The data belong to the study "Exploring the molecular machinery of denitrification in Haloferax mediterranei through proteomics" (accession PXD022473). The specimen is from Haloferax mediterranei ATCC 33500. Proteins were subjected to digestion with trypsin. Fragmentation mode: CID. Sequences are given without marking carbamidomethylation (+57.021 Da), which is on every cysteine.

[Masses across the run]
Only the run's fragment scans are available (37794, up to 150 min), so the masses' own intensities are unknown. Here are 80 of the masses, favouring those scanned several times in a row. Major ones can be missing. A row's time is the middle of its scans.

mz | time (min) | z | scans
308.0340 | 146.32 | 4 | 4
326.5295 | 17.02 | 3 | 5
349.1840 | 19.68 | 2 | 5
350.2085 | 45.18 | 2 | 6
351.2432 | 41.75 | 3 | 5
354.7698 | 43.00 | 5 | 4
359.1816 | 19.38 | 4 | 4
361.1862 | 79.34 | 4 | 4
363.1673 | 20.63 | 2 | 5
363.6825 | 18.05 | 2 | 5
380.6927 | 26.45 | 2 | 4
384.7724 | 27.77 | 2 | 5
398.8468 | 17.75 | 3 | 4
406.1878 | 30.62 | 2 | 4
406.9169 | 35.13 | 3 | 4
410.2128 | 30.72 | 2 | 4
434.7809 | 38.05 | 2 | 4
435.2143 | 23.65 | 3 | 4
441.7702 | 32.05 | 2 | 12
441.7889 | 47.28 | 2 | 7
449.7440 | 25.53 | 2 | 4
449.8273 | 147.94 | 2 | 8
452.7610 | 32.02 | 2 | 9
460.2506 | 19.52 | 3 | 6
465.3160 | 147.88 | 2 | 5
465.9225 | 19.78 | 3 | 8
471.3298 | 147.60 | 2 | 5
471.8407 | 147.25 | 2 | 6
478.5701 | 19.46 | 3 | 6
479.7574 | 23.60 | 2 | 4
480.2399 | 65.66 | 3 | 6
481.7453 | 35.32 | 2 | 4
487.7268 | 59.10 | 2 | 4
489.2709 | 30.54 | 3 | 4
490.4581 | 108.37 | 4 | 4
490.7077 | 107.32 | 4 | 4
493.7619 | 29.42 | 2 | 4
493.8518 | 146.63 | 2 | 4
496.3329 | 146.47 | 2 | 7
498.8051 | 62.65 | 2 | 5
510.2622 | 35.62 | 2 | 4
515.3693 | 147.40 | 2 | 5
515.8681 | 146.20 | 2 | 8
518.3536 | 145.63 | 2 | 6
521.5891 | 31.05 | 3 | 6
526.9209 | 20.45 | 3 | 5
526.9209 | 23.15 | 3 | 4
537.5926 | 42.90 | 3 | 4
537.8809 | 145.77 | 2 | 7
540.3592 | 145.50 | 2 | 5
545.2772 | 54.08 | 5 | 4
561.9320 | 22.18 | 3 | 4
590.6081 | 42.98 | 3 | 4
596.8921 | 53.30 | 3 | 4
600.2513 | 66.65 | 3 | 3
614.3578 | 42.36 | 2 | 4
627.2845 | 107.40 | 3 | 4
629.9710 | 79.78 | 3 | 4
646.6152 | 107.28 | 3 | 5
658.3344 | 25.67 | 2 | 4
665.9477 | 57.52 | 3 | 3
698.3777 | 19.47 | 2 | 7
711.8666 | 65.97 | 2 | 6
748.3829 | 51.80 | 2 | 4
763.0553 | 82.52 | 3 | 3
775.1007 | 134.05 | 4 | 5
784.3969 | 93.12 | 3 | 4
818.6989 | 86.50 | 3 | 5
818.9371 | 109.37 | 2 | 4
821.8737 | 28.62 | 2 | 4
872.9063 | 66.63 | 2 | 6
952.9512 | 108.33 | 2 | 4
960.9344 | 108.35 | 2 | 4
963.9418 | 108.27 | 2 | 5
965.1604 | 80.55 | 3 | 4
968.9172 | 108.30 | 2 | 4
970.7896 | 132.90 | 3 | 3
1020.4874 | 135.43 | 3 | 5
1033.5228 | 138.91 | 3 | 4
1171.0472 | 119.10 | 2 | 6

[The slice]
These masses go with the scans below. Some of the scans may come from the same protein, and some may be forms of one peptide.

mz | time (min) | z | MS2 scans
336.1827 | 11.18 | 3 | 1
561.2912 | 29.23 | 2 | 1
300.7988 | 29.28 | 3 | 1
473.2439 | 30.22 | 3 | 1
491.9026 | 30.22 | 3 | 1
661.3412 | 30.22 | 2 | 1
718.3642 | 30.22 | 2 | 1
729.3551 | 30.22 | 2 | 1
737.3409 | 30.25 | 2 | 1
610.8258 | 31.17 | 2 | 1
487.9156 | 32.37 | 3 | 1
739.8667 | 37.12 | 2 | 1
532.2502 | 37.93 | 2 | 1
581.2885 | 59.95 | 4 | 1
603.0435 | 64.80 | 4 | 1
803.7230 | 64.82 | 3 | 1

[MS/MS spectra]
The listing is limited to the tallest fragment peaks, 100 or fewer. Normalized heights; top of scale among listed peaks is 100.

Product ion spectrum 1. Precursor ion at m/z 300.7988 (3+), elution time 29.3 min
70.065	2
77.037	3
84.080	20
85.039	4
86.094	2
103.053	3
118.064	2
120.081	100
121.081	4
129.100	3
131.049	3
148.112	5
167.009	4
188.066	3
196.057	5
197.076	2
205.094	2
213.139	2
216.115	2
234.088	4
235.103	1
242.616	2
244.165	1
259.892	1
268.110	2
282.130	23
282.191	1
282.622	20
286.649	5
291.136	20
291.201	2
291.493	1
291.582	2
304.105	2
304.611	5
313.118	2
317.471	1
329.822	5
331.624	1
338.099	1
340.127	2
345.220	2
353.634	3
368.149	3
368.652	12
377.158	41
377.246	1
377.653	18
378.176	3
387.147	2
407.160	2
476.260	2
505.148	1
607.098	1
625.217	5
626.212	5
Interpreted peaks: none made
Likeliest peptide: unassigned

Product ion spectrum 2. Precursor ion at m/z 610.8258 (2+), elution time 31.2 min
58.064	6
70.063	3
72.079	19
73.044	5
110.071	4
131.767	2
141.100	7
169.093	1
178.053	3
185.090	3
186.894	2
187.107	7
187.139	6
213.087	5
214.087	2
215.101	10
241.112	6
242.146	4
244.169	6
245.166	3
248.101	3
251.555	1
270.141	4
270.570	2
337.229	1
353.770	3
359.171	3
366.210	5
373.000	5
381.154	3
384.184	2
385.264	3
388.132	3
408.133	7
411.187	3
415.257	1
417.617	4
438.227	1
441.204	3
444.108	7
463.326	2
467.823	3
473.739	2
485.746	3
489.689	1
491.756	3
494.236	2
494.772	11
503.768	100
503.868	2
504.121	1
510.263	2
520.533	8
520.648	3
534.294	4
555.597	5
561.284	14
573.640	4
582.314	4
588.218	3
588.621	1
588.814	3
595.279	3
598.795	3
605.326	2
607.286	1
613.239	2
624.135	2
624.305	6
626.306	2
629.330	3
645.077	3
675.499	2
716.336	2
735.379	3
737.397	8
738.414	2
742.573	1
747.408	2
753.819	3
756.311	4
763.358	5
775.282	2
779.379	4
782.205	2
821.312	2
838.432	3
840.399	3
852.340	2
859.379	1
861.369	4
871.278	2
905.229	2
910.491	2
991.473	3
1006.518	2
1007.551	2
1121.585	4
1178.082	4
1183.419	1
Interpreted peaks: 70.063 (immonium P), 72.079 (immonium V), 110.071 (immonium H), 185.090 (DP-CO internal), 187.107 (a2), 213.087 (DP internal), 215.101 (b2), 244.169 (y2), 270.141 (PAT internal), 494.236 (LNEH internal), 494.772 (y9-H2O^2), 503.768 (y9^2), 510.263 (y4), 561.284 (y10^2), 607.286 (y5-NH3), 624.305 (y5), 626.306 (PATLNE internal), 737.397 (y6), 838.432 (y7), 840.399 (b8), 1006.518 (y9)
Likeliest peptide: VDPATLNEHPK (0.90)

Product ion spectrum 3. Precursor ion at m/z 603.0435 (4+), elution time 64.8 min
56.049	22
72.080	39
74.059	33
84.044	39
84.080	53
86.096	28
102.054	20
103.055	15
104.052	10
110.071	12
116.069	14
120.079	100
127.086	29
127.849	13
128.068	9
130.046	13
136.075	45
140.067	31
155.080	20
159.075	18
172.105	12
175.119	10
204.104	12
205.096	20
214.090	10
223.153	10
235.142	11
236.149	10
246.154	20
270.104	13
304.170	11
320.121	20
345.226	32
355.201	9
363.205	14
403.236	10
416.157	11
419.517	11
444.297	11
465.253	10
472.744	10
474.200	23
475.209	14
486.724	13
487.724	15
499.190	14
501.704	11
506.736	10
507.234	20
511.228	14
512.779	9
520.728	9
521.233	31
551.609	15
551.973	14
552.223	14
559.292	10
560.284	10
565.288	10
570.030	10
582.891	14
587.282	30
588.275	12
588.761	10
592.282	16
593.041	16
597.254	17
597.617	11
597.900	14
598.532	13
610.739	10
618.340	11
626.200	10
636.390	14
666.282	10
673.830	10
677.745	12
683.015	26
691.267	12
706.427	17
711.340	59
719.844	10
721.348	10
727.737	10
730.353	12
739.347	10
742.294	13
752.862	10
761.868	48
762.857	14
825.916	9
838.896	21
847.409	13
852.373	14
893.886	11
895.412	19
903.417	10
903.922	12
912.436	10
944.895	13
Interpreted peaks: 72.080 (immonium V), 84.044 (immonium E-H2O), 86.096 (immonium L/I), 102.054 (immonium E), 110.071 (immonium H), 120.079 (immonium F), 136.075 (immonium Y), 175.119 (y1), 205.096 (b2), 246.154 (y2), 320.121 (b3), 345.226 (y3), 416.157 (HYD internal), 444.297 (y4), 474.200 (b5), 559.292 (a6), 565.288 (y14^3), 587.282 (b6), 598.532 (p-H2O^4), 673.830 (y11-H2O^2), 706.427 (y6), 711.340 (y12^2), 752.862 (y13-H2O^2), 761.868 (y13^2), 838.896 (y14-NH3^2), 847.409 (y14^2), 852.373 (b15^2), 903.417 (y15-NH3^2), 903.922 (y15-NH3^2 13C)
Likeliest peptide: FGDPGIEK(carb)TGENHYDVYVVAR (0.80)

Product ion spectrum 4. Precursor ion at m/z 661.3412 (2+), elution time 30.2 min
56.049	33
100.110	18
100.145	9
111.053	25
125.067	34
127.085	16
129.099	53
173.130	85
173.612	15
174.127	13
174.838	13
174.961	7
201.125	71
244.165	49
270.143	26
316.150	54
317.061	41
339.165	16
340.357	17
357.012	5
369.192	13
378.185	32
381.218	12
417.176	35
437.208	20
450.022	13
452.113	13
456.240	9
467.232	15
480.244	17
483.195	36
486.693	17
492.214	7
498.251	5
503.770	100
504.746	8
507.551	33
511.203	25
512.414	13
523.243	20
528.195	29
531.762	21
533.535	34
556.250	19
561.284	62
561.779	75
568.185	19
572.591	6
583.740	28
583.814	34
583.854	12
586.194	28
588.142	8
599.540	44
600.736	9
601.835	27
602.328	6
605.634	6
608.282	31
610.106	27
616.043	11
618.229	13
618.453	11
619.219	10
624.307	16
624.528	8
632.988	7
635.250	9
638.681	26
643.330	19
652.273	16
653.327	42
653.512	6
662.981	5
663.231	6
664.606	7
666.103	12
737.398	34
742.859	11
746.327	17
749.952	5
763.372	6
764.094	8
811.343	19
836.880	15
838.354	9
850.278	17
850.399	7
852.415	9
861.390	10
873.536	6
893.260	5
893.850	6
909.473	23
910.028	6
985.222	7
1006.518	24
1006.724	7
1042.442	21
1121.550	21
Relative to scan 2, the neutral mass is about 101.03 Da heavier. The peaks in common include scan 2's y2, y5, y6, y9, y9^2 and y10^2.
Interpreted peaks: 173.130 (a2), 201.125 (b2), 244.165 (y2), 270.143 (PAT internal), 316.150 (b3), 381.218 (y3), 503.770 (y9^2), 561.284 (y10^2), 624.307 (y5), 737.398 (y6), 909.473 (y8), 1006.518 (y9), 1121.550 (y10)
Likeliest peptide: TVDPATLNEHPK (0.99)

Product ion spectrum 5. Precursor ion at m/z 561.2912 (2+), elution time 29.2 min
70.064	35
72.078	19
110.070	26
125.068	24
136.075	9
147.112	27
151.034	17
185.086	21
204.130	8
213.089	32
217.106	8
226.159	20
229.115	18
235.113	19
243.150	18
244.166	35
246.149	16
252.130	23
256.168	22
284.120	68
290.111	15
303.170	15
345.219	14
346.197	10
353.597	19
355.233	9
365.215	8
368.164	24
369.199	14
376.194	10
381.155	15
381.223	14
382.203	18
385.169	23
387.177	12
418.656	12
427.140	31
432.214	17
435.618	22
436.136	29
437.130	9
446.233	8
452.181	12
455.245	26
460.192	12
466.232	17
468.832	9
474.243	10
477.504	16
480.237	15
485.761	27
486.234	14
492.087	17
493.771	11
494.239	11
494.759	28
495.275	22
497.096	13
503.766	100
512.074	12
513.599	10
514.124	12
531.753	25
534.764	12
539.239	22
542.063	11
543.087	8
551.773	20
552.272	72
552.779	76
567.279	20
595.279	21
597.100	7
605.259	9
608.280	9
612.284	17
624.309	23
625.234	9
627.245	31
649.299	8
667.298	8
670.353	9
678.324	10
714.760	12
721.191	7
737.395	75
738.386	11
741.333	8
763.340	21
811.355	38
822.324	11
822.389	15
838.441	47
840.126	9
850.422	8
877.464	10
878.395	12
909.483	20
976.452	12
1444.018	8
Against scan 2, the neutral mass is about 99.07 Da lighter. The peaks in common include that scan's y2, y5, y6, y7 and y9^2. Shifted by that mass: that scan's b8 to 741.333 (b7 here).
Interpreted peaks: 70.064 (immonium P), 110.070 (immonium H), 147.112 (y1), 213.089 (b2), 244.166 (y2), 284.120 (b3), 369.199 (y6^2), 381.223 (y3), 385.169 (b4), 446.233 (y8-H2O^2), 455.245 (y8^2), 480.237 (b5-H2O), 494.759 (y9-H2O^2), 503.766 (y9^2), 552.272 (p-H2O^2), 552.779 (p-NH3^2), 595.279 (b6-NH3), 624.309 (y5), 737.395 (y6), 741.333 (b7), 838.441 (y7), 878.395 (b8), 909.483 (y8)
Likeliest peptide: DPATLNEHPK (0.90)

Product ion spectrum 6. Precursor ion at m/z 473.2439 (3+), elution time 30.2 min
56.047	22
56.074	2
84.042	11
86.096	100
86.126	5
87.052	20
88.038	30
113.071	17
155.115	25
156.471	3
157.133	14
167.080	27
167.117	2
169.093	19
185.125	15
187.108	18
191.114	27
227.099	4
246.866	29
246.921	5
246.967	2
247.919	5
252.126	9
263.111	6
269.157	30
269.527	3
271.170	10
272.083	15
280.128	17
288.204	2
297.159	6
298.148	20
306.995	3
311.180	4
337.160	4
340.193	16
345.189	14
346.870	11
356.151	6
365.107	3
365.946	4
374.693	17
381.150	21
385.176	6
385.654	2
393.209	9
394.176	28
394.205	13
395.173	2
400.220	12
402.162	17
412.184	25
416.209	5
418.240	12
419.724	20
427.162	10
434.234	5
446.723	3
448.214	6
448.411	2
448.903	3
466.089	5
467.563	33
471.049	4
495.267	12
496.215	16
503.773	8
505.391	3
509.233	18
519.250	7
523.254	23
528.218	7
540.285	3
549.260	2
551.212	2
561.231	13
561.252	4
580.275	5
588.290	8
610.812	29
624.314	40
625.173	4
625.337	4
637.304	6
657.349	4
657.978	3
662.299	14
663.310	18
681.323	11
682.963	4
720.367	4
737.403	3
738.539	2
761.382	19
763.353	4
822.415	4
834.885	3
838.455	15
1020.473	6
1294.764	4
Compared with scan 4, the neutral mass is about 96.04 Da heavier. Shared peaks include that scan's y5, y6 and y9^2. Shifted by that mass: scan 4's b2 to 297.159 (b4 here), b3 to 412.184 (b5 here).
Interpreted peaks: 86.096 (immonium L/I), 191.114 (y3^2), 297.159 (b4), 385.176 (DPAT internal), 394.176 (b5-H2O), 400.220 (ATLN internal), 412.184 (b5), 419.724 (y7^2), 446.723 (y8-NH3^2), 467.563 (p-NH3^3), 503.773 (y9^2), 509.233 (b6), 580.275 (b7), 610.812 (y11^2), 624.314 (y5), 663.310 (b8-H2O), 681.323 (b8), 720.367 (y6-NH3), 737.403 (y6), 838.455 (y7), 1020.473 (b11-NH3)
Likeliest peptide: GGT(-h2o)VDPATLNEHPK (0.75); or GGTVD(-h2o)PATLNEHPK (0.10)

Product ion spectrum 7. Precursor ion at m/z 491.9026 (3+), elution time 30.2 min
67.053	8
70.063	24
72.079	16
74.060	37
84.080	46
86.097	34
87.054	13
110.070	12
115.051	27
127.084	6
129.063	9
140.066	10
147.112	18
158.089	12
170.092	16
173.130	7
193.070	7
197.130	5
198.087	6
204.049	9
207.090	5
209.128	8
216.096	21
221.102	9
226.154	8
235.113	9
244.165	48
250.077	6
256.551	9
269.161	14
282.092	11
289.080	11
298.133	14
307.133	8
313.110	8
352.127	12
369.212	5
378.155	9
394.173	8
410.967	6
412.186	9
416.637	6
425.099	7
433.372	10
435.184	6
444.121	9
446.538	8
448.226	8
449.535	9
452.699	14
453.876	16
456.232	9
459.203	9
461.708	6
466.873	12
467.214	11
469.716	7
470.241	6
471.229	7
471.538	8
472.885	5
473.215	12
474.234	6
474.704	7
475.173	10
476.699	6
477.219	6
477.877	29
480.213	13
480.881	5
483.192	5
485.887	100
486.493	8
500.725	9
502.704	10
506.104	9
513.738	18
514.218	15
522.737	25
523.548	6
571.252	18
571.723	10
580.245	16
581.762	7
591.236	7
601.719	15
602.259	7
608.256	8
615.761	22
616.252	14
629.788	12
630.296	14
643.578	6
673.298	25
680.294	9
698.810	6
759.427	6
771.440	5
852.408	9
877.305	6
Interpreted peaks: none made
Likeliest peptide: unidentified

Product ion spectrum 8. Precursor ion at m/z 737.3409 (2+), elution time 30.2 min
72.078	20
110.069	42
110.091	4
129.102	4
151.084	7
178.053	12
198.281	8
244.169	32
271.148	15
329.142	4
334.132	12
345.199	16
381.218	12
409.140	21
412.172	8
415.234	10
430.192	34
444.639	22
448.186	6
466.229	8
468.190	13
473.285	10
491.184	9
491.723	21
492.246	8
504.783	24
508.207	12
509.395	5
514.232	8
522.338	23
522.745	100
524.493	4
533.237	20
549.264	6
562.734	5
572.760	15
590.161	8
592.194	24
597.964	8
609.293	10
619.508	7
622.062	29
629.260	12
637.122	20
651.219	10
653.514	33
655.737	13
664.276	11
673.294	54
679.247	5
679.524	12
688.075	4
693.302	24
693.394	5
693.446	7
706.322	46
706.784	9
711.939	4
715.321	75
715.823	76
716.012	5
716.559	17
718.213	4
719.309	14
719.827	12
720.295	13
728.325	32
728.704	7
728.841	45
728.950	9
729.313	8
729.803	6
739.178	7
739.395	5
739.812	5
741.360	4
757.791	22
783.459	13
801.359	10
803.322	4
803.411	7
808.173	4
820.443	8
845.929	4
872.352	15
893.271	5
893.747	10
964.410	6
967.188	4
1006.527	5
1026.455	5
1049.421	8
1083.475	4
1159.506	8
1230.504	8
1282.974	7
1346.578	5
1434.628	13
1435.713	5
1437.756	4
Interpreted peaks: none made
Likeliest peptide: no peptide assigned

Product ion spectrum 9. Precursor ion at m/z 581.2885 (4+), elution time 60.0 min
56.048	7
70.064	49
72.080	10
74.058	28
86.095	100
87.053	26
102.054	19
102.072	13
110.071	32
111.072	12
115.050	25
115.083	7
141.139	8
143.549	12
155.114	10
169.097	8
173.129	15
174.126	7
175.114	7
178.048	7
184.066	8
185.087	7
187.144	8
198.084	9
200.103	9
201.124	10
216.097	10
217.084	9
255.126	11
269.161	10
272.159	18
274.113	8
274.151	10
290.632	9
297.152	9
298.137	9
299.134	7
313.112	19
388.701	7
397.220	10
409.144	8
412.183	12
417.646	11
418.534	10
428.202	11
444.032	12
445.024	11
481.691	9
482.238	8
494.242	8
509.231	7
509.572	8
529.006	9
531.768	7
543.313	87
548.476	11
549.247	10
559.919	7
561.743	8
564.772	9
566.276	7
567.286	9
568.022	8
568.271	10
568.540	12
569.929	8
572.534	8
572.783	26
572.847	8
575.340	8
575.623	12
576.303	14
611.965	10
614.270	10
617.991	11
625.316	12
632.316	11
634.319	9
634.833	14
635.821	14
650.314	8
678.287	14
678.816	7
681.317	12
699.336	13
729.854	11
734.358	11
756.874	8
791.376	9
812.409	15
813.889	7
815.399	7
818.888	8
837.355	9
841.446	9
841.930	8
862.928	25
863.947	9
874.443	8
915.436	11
Interpreted peaks: 70.064 (immonium P), 72.080 (immonium V), 74.058 (y1^2), 86.095 (immonium L/I), 102.054 (immonium E), 110.071 (immonium H), 115.050 (b2), 198.084 (b3-H2O), 216.097 (b3), 272.159 (y5^2), 297.152 (b4-H2O), 412.183 (b5-H2O), 509.231 (b6-H2O), 543.313 (y5), 575.623 (y15^3), 625.316 (y11-H2O^2), 634.319 (y11^2), 681.317 (b8-H2O), 699.336 (b8), 812.409 (b9), 862.928 (y15^2)
Likeliest peptide: GGTVDPATLNEHPK(carb)FGDPGIEK (0.30)

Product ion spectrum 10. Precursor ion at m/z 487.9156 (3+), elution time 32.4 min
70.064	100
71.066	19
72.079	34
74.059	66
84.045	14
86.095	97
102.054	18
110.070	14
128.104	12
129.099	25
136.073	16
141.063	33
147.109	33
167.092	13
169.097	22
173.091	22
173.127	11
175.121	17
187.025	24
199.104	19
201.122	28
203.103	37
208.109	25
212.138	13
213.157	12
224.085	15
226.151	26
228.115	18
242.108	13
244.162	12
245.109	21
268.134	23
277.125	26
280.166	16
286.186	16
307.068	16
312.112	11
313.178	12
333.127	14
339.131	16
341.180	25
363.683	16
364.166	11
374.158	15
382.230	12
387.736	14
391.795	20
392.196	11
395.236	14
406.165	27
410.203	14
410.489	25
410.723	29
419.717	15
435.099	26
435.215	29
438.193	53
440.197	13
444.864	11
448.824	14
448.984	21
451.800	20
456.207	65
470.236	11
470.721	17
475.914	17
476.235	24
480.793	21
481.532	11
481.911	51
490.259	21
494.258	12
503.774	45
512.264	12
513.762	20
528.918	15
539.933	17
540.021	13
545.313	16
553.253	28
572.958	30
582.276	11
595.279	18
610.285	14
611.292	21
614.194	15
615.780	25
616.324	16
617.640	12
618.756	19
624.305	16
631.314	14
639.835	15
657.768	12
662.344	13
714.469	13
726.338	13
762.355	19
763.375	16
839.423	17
Relative to scan 4, the neutral mass is about 140.06 Da heavier. The peaks in common include that scan's y2 and y9^2. Shifted by that mass: scan 4's b2 to 341.180 (b4 here), b3 to 456.207 (b5 here).
Interpreted peaks: 70.064 (immonium P), 71.066 (immonium P 13C), 72.079 (immonium V), 74.059 (y1^2), 84.045 (b1), 86.095 (immonium L/I), 102.054 (immonium E), 110.070 (immonium H), 141.063 (b2), 242.108 (b3), 244.162 (y2), 341.180 (b4), 410.723 (y7-H2O^2), 419.717 (y7^2), 438.193 (b5-H2O), 456.207 (b5), 481.911 (p-H2O^3), 503.774 (y9^2), 553.253 (b6), 624.305 (b7)
Likeliest peptide: (+26)-GGTVDPATLNEHPK (0.85)

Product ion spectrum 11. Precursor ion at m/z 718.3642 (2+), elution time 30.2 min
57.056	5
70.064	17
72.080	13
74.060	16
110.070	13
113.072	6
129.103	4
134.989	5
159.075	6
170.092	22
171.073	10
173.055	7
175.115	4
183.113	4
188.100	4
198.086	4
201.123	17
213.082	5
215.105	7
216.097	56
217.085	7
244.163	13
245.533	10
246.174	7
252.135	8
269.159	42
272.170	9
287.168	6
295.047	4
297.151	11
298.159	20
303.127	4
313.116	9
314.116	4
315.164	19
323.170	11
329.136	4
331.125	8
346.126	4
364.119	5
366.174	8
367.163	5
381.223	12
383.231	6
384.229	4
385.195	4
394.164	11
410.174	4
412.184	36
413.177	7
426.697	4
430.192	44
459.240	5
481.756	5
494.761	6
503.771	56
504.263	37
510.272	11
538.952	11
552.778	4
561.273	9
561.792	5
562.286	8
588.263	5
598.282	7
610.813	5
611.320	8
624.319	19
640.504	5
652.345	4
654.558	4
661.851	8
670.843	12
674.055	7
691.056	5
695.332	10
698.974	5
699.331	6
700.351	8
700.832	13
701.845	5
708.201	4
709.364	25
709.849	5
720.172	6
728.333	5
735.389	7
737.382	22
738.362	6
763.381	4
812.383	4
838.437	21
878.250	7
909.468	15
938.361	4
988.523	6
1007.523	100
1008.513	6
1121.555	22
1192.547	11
Against scan 10, the neutral mass is about 26.01 Da lighter. The peaks in common include that scan's y2 and y9^2. Moved by the same mass: scan 10's b3 to 216.097, b4 to 315.164, b5 to 430.192, b7 to 598.282.
Interpreted peaks: 70.064 (immonium P), 72.080 (immonium V), 74.060 (immonium T), 110.070 (immonium H), 129.103 (y1-H2O), 159.075 (GT internal), 183.113 (TV-H2O internal), 188.100 (a3), 198.086 (b3-H2O), 201.123 (TV internal), 216.097 (b3), 244.163 (y2), 287.168 (a4), 297.151 (b4-H2O), 315.164 (b4), 381.223 (y3), 412.184 (b5-H2O), 430.192 (b5), 494.761 (y9-H2O^2), 503.771 (y9^2), 510.272 (y4), 552.778 (y10-NH3^2), 561.273 (y10^2), 588.263 (b12-NH3^2), 598.282 (b7), 610.813 (y11^2), 624.319 (y5), 652.345 (y12-H2O^2), 699.331 (b8), 709.364 (p-H2O^2), 709.849 (p-NH3^2), 737.382 (y6), 838.437 (y7), 909.468 (y8), 988.523 (y9-H2O), 1121.555 (y10), 1192.547 (b12)
Likeliest peptide: GGTVDPATLNEHPK (0.99)

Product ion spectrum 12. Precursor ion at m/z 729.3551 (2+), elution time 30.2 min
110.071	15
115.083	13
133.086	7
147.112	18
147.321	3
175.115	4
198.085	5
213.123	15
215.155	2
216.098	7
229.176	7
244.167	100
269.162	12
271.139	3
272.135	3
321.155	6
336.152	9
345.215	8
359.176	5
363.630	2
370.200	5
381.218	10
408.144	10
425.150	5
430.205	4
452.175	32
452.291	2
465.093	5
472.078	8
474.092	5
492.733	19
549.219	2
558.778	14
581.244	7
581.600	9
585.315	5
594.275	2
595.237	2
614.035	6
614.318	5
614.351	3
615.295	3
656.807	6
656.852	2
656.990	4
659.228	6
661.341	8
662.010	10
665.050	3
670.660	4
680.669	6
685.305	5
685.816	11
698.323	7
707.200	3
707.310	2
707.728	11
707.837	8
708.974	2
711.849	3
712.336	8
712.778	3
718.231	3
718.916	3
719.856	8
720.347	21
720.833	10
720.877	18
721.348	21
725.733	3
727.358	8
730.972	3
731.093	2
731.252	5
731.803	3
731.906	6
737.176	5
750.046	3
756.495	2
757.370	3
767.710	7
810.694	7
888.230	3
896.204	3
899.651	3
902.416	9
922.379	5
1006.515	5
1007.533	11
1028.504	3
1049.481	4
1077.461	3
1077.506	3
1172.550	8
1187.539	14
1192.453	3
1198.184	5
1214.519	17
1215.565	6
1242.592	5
Interpreted peaks: none made
Likeliest peptide: no reliable match

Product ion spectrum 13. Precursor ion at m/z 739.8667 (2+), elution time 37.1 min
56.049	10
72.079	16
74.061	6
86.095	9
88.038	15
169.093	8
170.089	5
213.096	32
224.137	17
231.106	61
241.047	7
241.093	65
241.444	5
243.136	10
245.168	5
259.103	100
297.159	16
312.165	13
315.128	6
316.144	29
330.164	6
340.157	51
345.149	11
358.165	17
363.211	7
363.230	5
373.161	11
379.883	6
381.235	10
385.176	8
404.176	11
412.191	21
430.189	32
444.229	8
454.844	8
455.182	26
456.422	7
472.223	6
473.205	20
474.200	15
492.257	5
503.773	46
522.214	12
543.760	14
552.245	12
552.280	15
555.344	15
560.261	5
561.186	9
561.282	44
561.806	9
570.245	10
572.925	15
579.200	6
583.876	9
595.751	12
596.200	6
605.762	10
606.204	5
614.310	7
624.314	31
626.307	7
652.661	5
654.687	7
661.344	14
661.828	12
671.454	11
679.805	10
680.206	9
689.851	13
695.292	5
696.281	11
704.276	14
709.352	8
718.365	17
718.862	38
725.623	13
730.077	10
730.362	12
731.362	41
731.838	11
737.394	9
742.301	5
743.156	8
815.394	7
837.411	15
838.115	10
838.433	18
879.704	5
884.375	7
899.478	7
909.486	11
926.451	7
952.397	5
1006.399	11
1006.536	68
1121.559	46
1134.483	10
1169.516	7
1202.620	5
Relative to scan 11, the neutral mass is about 43.01 Da heavier. Shared peaks include scan 11's y5, y6, y7, y8, y9^2, y10 and y10^2. Shifted by that mass: that scan's b3 to 259.103, b4 to 358.165, b5 to 473.205.
Interpreted peaks: 72.079 (immonium V), 74.061 (immonium T), 86.095 (immonium L/I), 88.038 (immonium D), 231.106 (a3), 241.093 (b3-H2O), 259.103 (b3), 340.157 (b4-H2O), 358.165 (b4), 455.182 (b5-H2O), 473.205 (b5), 492.257 (y4-H2O), 503.773 (y9^2), 552.245 (b6-H2O), 552.280 (y10-H2O^2), 561.282 (y10^2), 570.245 (b6), 624.314 (y5), 661.344 (y12^2), 689.851 (y13^2), 731.362 (p-NH3^2), 737.394 (y6), 837.411 (b9-H2O), 838.433 (y7), 909.486 (y8), 1006.536 (y9), 1121.559 (y10), 1202.620 (y11-H2O)
Likeliest peptide: (carb)-GGTVDPATLNEHPK (0.85)

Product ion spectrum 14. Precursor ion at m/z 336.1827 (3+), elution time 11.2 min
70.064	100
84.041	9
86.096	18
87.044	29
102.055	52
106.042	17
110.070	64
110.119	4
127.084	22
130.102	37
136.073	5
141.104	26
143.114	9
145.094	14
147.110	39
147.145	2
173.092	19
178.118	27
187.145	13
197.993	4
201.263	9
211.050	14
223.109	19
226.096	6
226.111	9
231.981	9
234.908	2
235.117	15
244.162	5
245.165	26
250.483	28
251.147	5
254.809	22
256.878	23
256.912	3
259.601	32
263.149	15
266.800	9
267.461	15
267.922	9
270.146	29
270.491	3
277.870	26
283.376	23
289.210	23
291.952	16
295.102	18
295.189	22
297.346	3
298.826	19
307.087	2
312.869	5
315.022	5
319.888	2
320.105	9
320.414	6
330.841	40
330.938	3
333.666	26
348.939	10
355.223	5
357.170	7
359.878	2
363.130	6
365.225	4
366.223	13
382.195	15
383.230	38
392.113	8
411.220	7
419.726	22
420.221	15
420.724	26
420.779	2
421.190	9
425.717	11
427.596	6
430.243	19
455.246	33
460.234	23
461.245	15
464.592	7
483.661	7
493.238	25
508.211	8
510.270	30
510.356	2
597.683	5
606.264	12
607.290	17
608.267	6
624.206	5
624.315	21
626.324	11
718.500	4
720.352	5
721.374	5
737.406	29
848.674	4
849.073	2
Compared with scan 5, the neutral mass is about 115.04 Da lighter. Recurring here: scan 5's y2, y5, y6 and y8^2.
Interpreted peaks: 70.064 (immonium P), 86.096 (immonium L/I), 102.055 (immonium E), 110.070 (immonium H), 141.104 (a2), 244.162 (y2), 270.146 (b3), 365.225 (b4-H2O), 382.195 (b7^2), 383.230 (b4), 411.220 (y7-NH3^2), 419.726 (y7^2), 455.246 (y8^2), 493.238 (y4-NH3), 510.270 (y4), 607.290 (y5-NH3), 624.315 (y5), 626.324 (b6), 737.406 (y6)
Likeliest peptide: PATLNEHPK (0.98)

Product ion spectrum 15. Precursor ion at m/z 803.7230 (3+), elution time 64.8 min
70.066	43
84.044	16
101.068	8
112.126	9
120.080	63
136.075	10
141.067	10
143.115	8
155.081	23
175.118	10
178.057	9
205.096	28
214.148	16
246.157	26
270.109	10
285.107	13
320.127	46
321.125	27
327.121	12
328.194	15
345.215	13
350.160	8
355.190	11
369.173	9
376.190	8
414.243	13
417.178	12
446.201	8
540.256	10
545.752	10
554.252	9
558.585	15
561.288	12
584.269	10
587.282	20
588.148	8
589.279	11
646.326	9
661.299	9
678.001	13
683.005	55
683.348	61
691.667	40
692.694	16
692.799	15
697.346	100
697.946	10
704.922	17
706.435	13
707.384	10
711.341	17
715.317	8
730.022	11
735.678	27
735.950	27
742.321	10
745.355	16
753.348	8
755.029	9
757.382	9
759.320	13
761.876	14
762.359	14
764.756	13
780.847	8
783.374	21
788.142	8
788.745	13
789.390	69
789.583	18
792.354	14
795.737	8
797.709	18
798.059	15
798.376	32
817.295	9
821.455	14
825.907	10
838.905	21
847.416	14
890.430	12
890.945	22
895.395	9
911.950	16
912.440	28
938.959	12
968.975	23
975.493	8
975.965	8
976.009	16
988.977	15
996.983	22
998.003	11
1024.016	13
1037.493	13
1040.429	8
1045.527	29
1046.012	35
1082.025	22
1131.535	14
Interpreted peaks: 70.066 (immonium P), 84.044 (immonium E-H2O), 120.080 (immonium F), 136.075 (immonium Y), 175.118 (y1), 205.096 (b2), 246.157 (y2), 270.109 (GDP internal), 320.127 (b3), 328.194 (y3-NH3), 417.178 (b4), 561.288 (y9^2), 587.282 (b6), 697.346 (y18^3), 706.435 (y6), 711.341 (y12^2), 753.348 (y13-NH3^2), 761.876 (y13^2), 797.709 (p-H2O^3), 798.059 (p-NH3^3), 821.455 (y7), 838.905 (y14-NH3^2), 847.416 (y14^2), 911.950 (y15^2), 996.983 (y17^2), 1045.527 (y18^2), 1131.535 (y20^2)
Likeliest peptide: FGDPGIEK(carb)TGENHYDVYVVAR (0.85)

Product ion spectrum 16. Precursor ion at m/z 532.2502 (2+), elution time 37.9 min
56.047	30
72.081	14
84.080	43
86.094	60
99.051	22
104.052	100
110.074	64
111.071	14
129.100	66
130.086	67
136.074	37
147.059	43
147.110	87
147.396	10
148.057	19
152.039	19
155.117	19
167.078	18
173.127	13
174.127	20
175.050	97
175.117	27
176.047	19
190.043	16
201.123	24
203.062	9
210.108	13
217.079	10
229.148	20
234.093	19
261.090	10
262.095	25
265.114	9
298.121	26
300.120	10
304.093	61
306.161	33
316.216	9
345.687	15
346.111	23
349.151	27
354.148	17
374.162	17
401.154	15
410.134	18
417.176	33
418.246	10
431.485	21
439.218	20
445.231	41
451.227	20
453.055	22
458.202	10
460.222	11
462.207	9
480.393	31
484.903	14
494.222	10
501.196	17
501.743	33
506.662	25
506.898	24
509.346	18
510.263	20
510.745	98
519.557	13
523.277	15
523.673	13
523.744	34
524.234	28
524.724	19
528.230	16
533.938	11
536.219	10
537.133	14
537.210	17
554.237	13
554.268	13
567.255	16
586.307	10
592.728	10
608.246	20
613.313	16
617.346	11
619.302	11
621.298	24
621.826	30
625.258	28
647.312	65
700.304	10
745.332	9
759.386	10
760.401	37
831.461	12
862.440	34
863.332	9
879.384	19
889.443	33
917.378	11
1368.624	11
Interpreted peaks: 84.080 (immonium K-NH3), 86.094 (immonium L/I), 104.052 (immonium M), 110.074 (immonium H), 130.086 (y1-NH3), 136.074 (immonium Y), 147.059 (a1), 147.110 (y1), 175.050 (b1), 304.093 (b2), 417.176 (b3), 439.218 (y3), 445.231 (y7^2), 451.227 (EIHA internal), 510.263 (y4), 523.744 (p-NH3^2), 536.219 (b4-H2O), 554.237 (b4), 647.312 (y5), 760.401 (y6), 889.443 (y7), 917.378 (b7)
Likeliest peptide: (carb)-MEIHAYEK (0.90)

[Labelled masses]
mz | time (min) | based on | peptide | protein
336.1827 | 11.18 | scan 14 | PATLNEHPK | cbaB
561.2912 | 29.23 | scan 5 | DPATLNEHPK | cbaB
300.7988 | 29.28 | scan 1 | not assigned | -
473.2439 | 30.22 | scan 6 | GGT(-h2o)VDPATLNEHPK (site uncertain) | cbaB
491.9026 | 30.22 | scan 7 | not assigned | -
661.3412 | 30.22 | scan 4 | TVDPATLNEHPK | cbaB
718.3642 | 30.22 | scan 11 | GGTVDPATLNEHPK | cbaB
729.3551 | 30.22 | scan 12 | not assigned | -
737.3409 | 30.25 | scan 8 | not assigned | -
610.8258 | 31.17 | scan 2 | VDPATLNEHPK | cbaB
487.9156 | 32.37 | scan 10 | (+26)-GGTVDPATLNEHPK | cbaB
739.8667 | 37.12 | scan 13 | (carb)-GGTVDPATLNEHPK | cbaB
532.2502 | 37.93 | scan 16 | (carb)-MEIHAYEK | cbaB
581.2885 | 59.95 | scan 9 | GGTVDPATLNEHPK(carb)FGDPGIEK (only a guess) | cbaB, if the peptide is right
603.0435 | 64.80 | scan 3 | FGDPGIEK(carb)TGENHYDVYVVAR (uncertain) | cbaB, if the peptide is right
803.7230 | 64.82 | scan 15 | FGDPGIEK(carb)TGENHYDVYVVAR | cbaB

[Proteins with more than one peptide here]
- Scans 2, 4, 5, 6, 10, 11, 13, 14, 15 and 16: 7 peptides of Cytochrome C oxidase subunit II (cbaB, I3R352). These scans cover residues 1-8 and 41-75 of its 182 residues. Scans 3 and 9 may belong here too.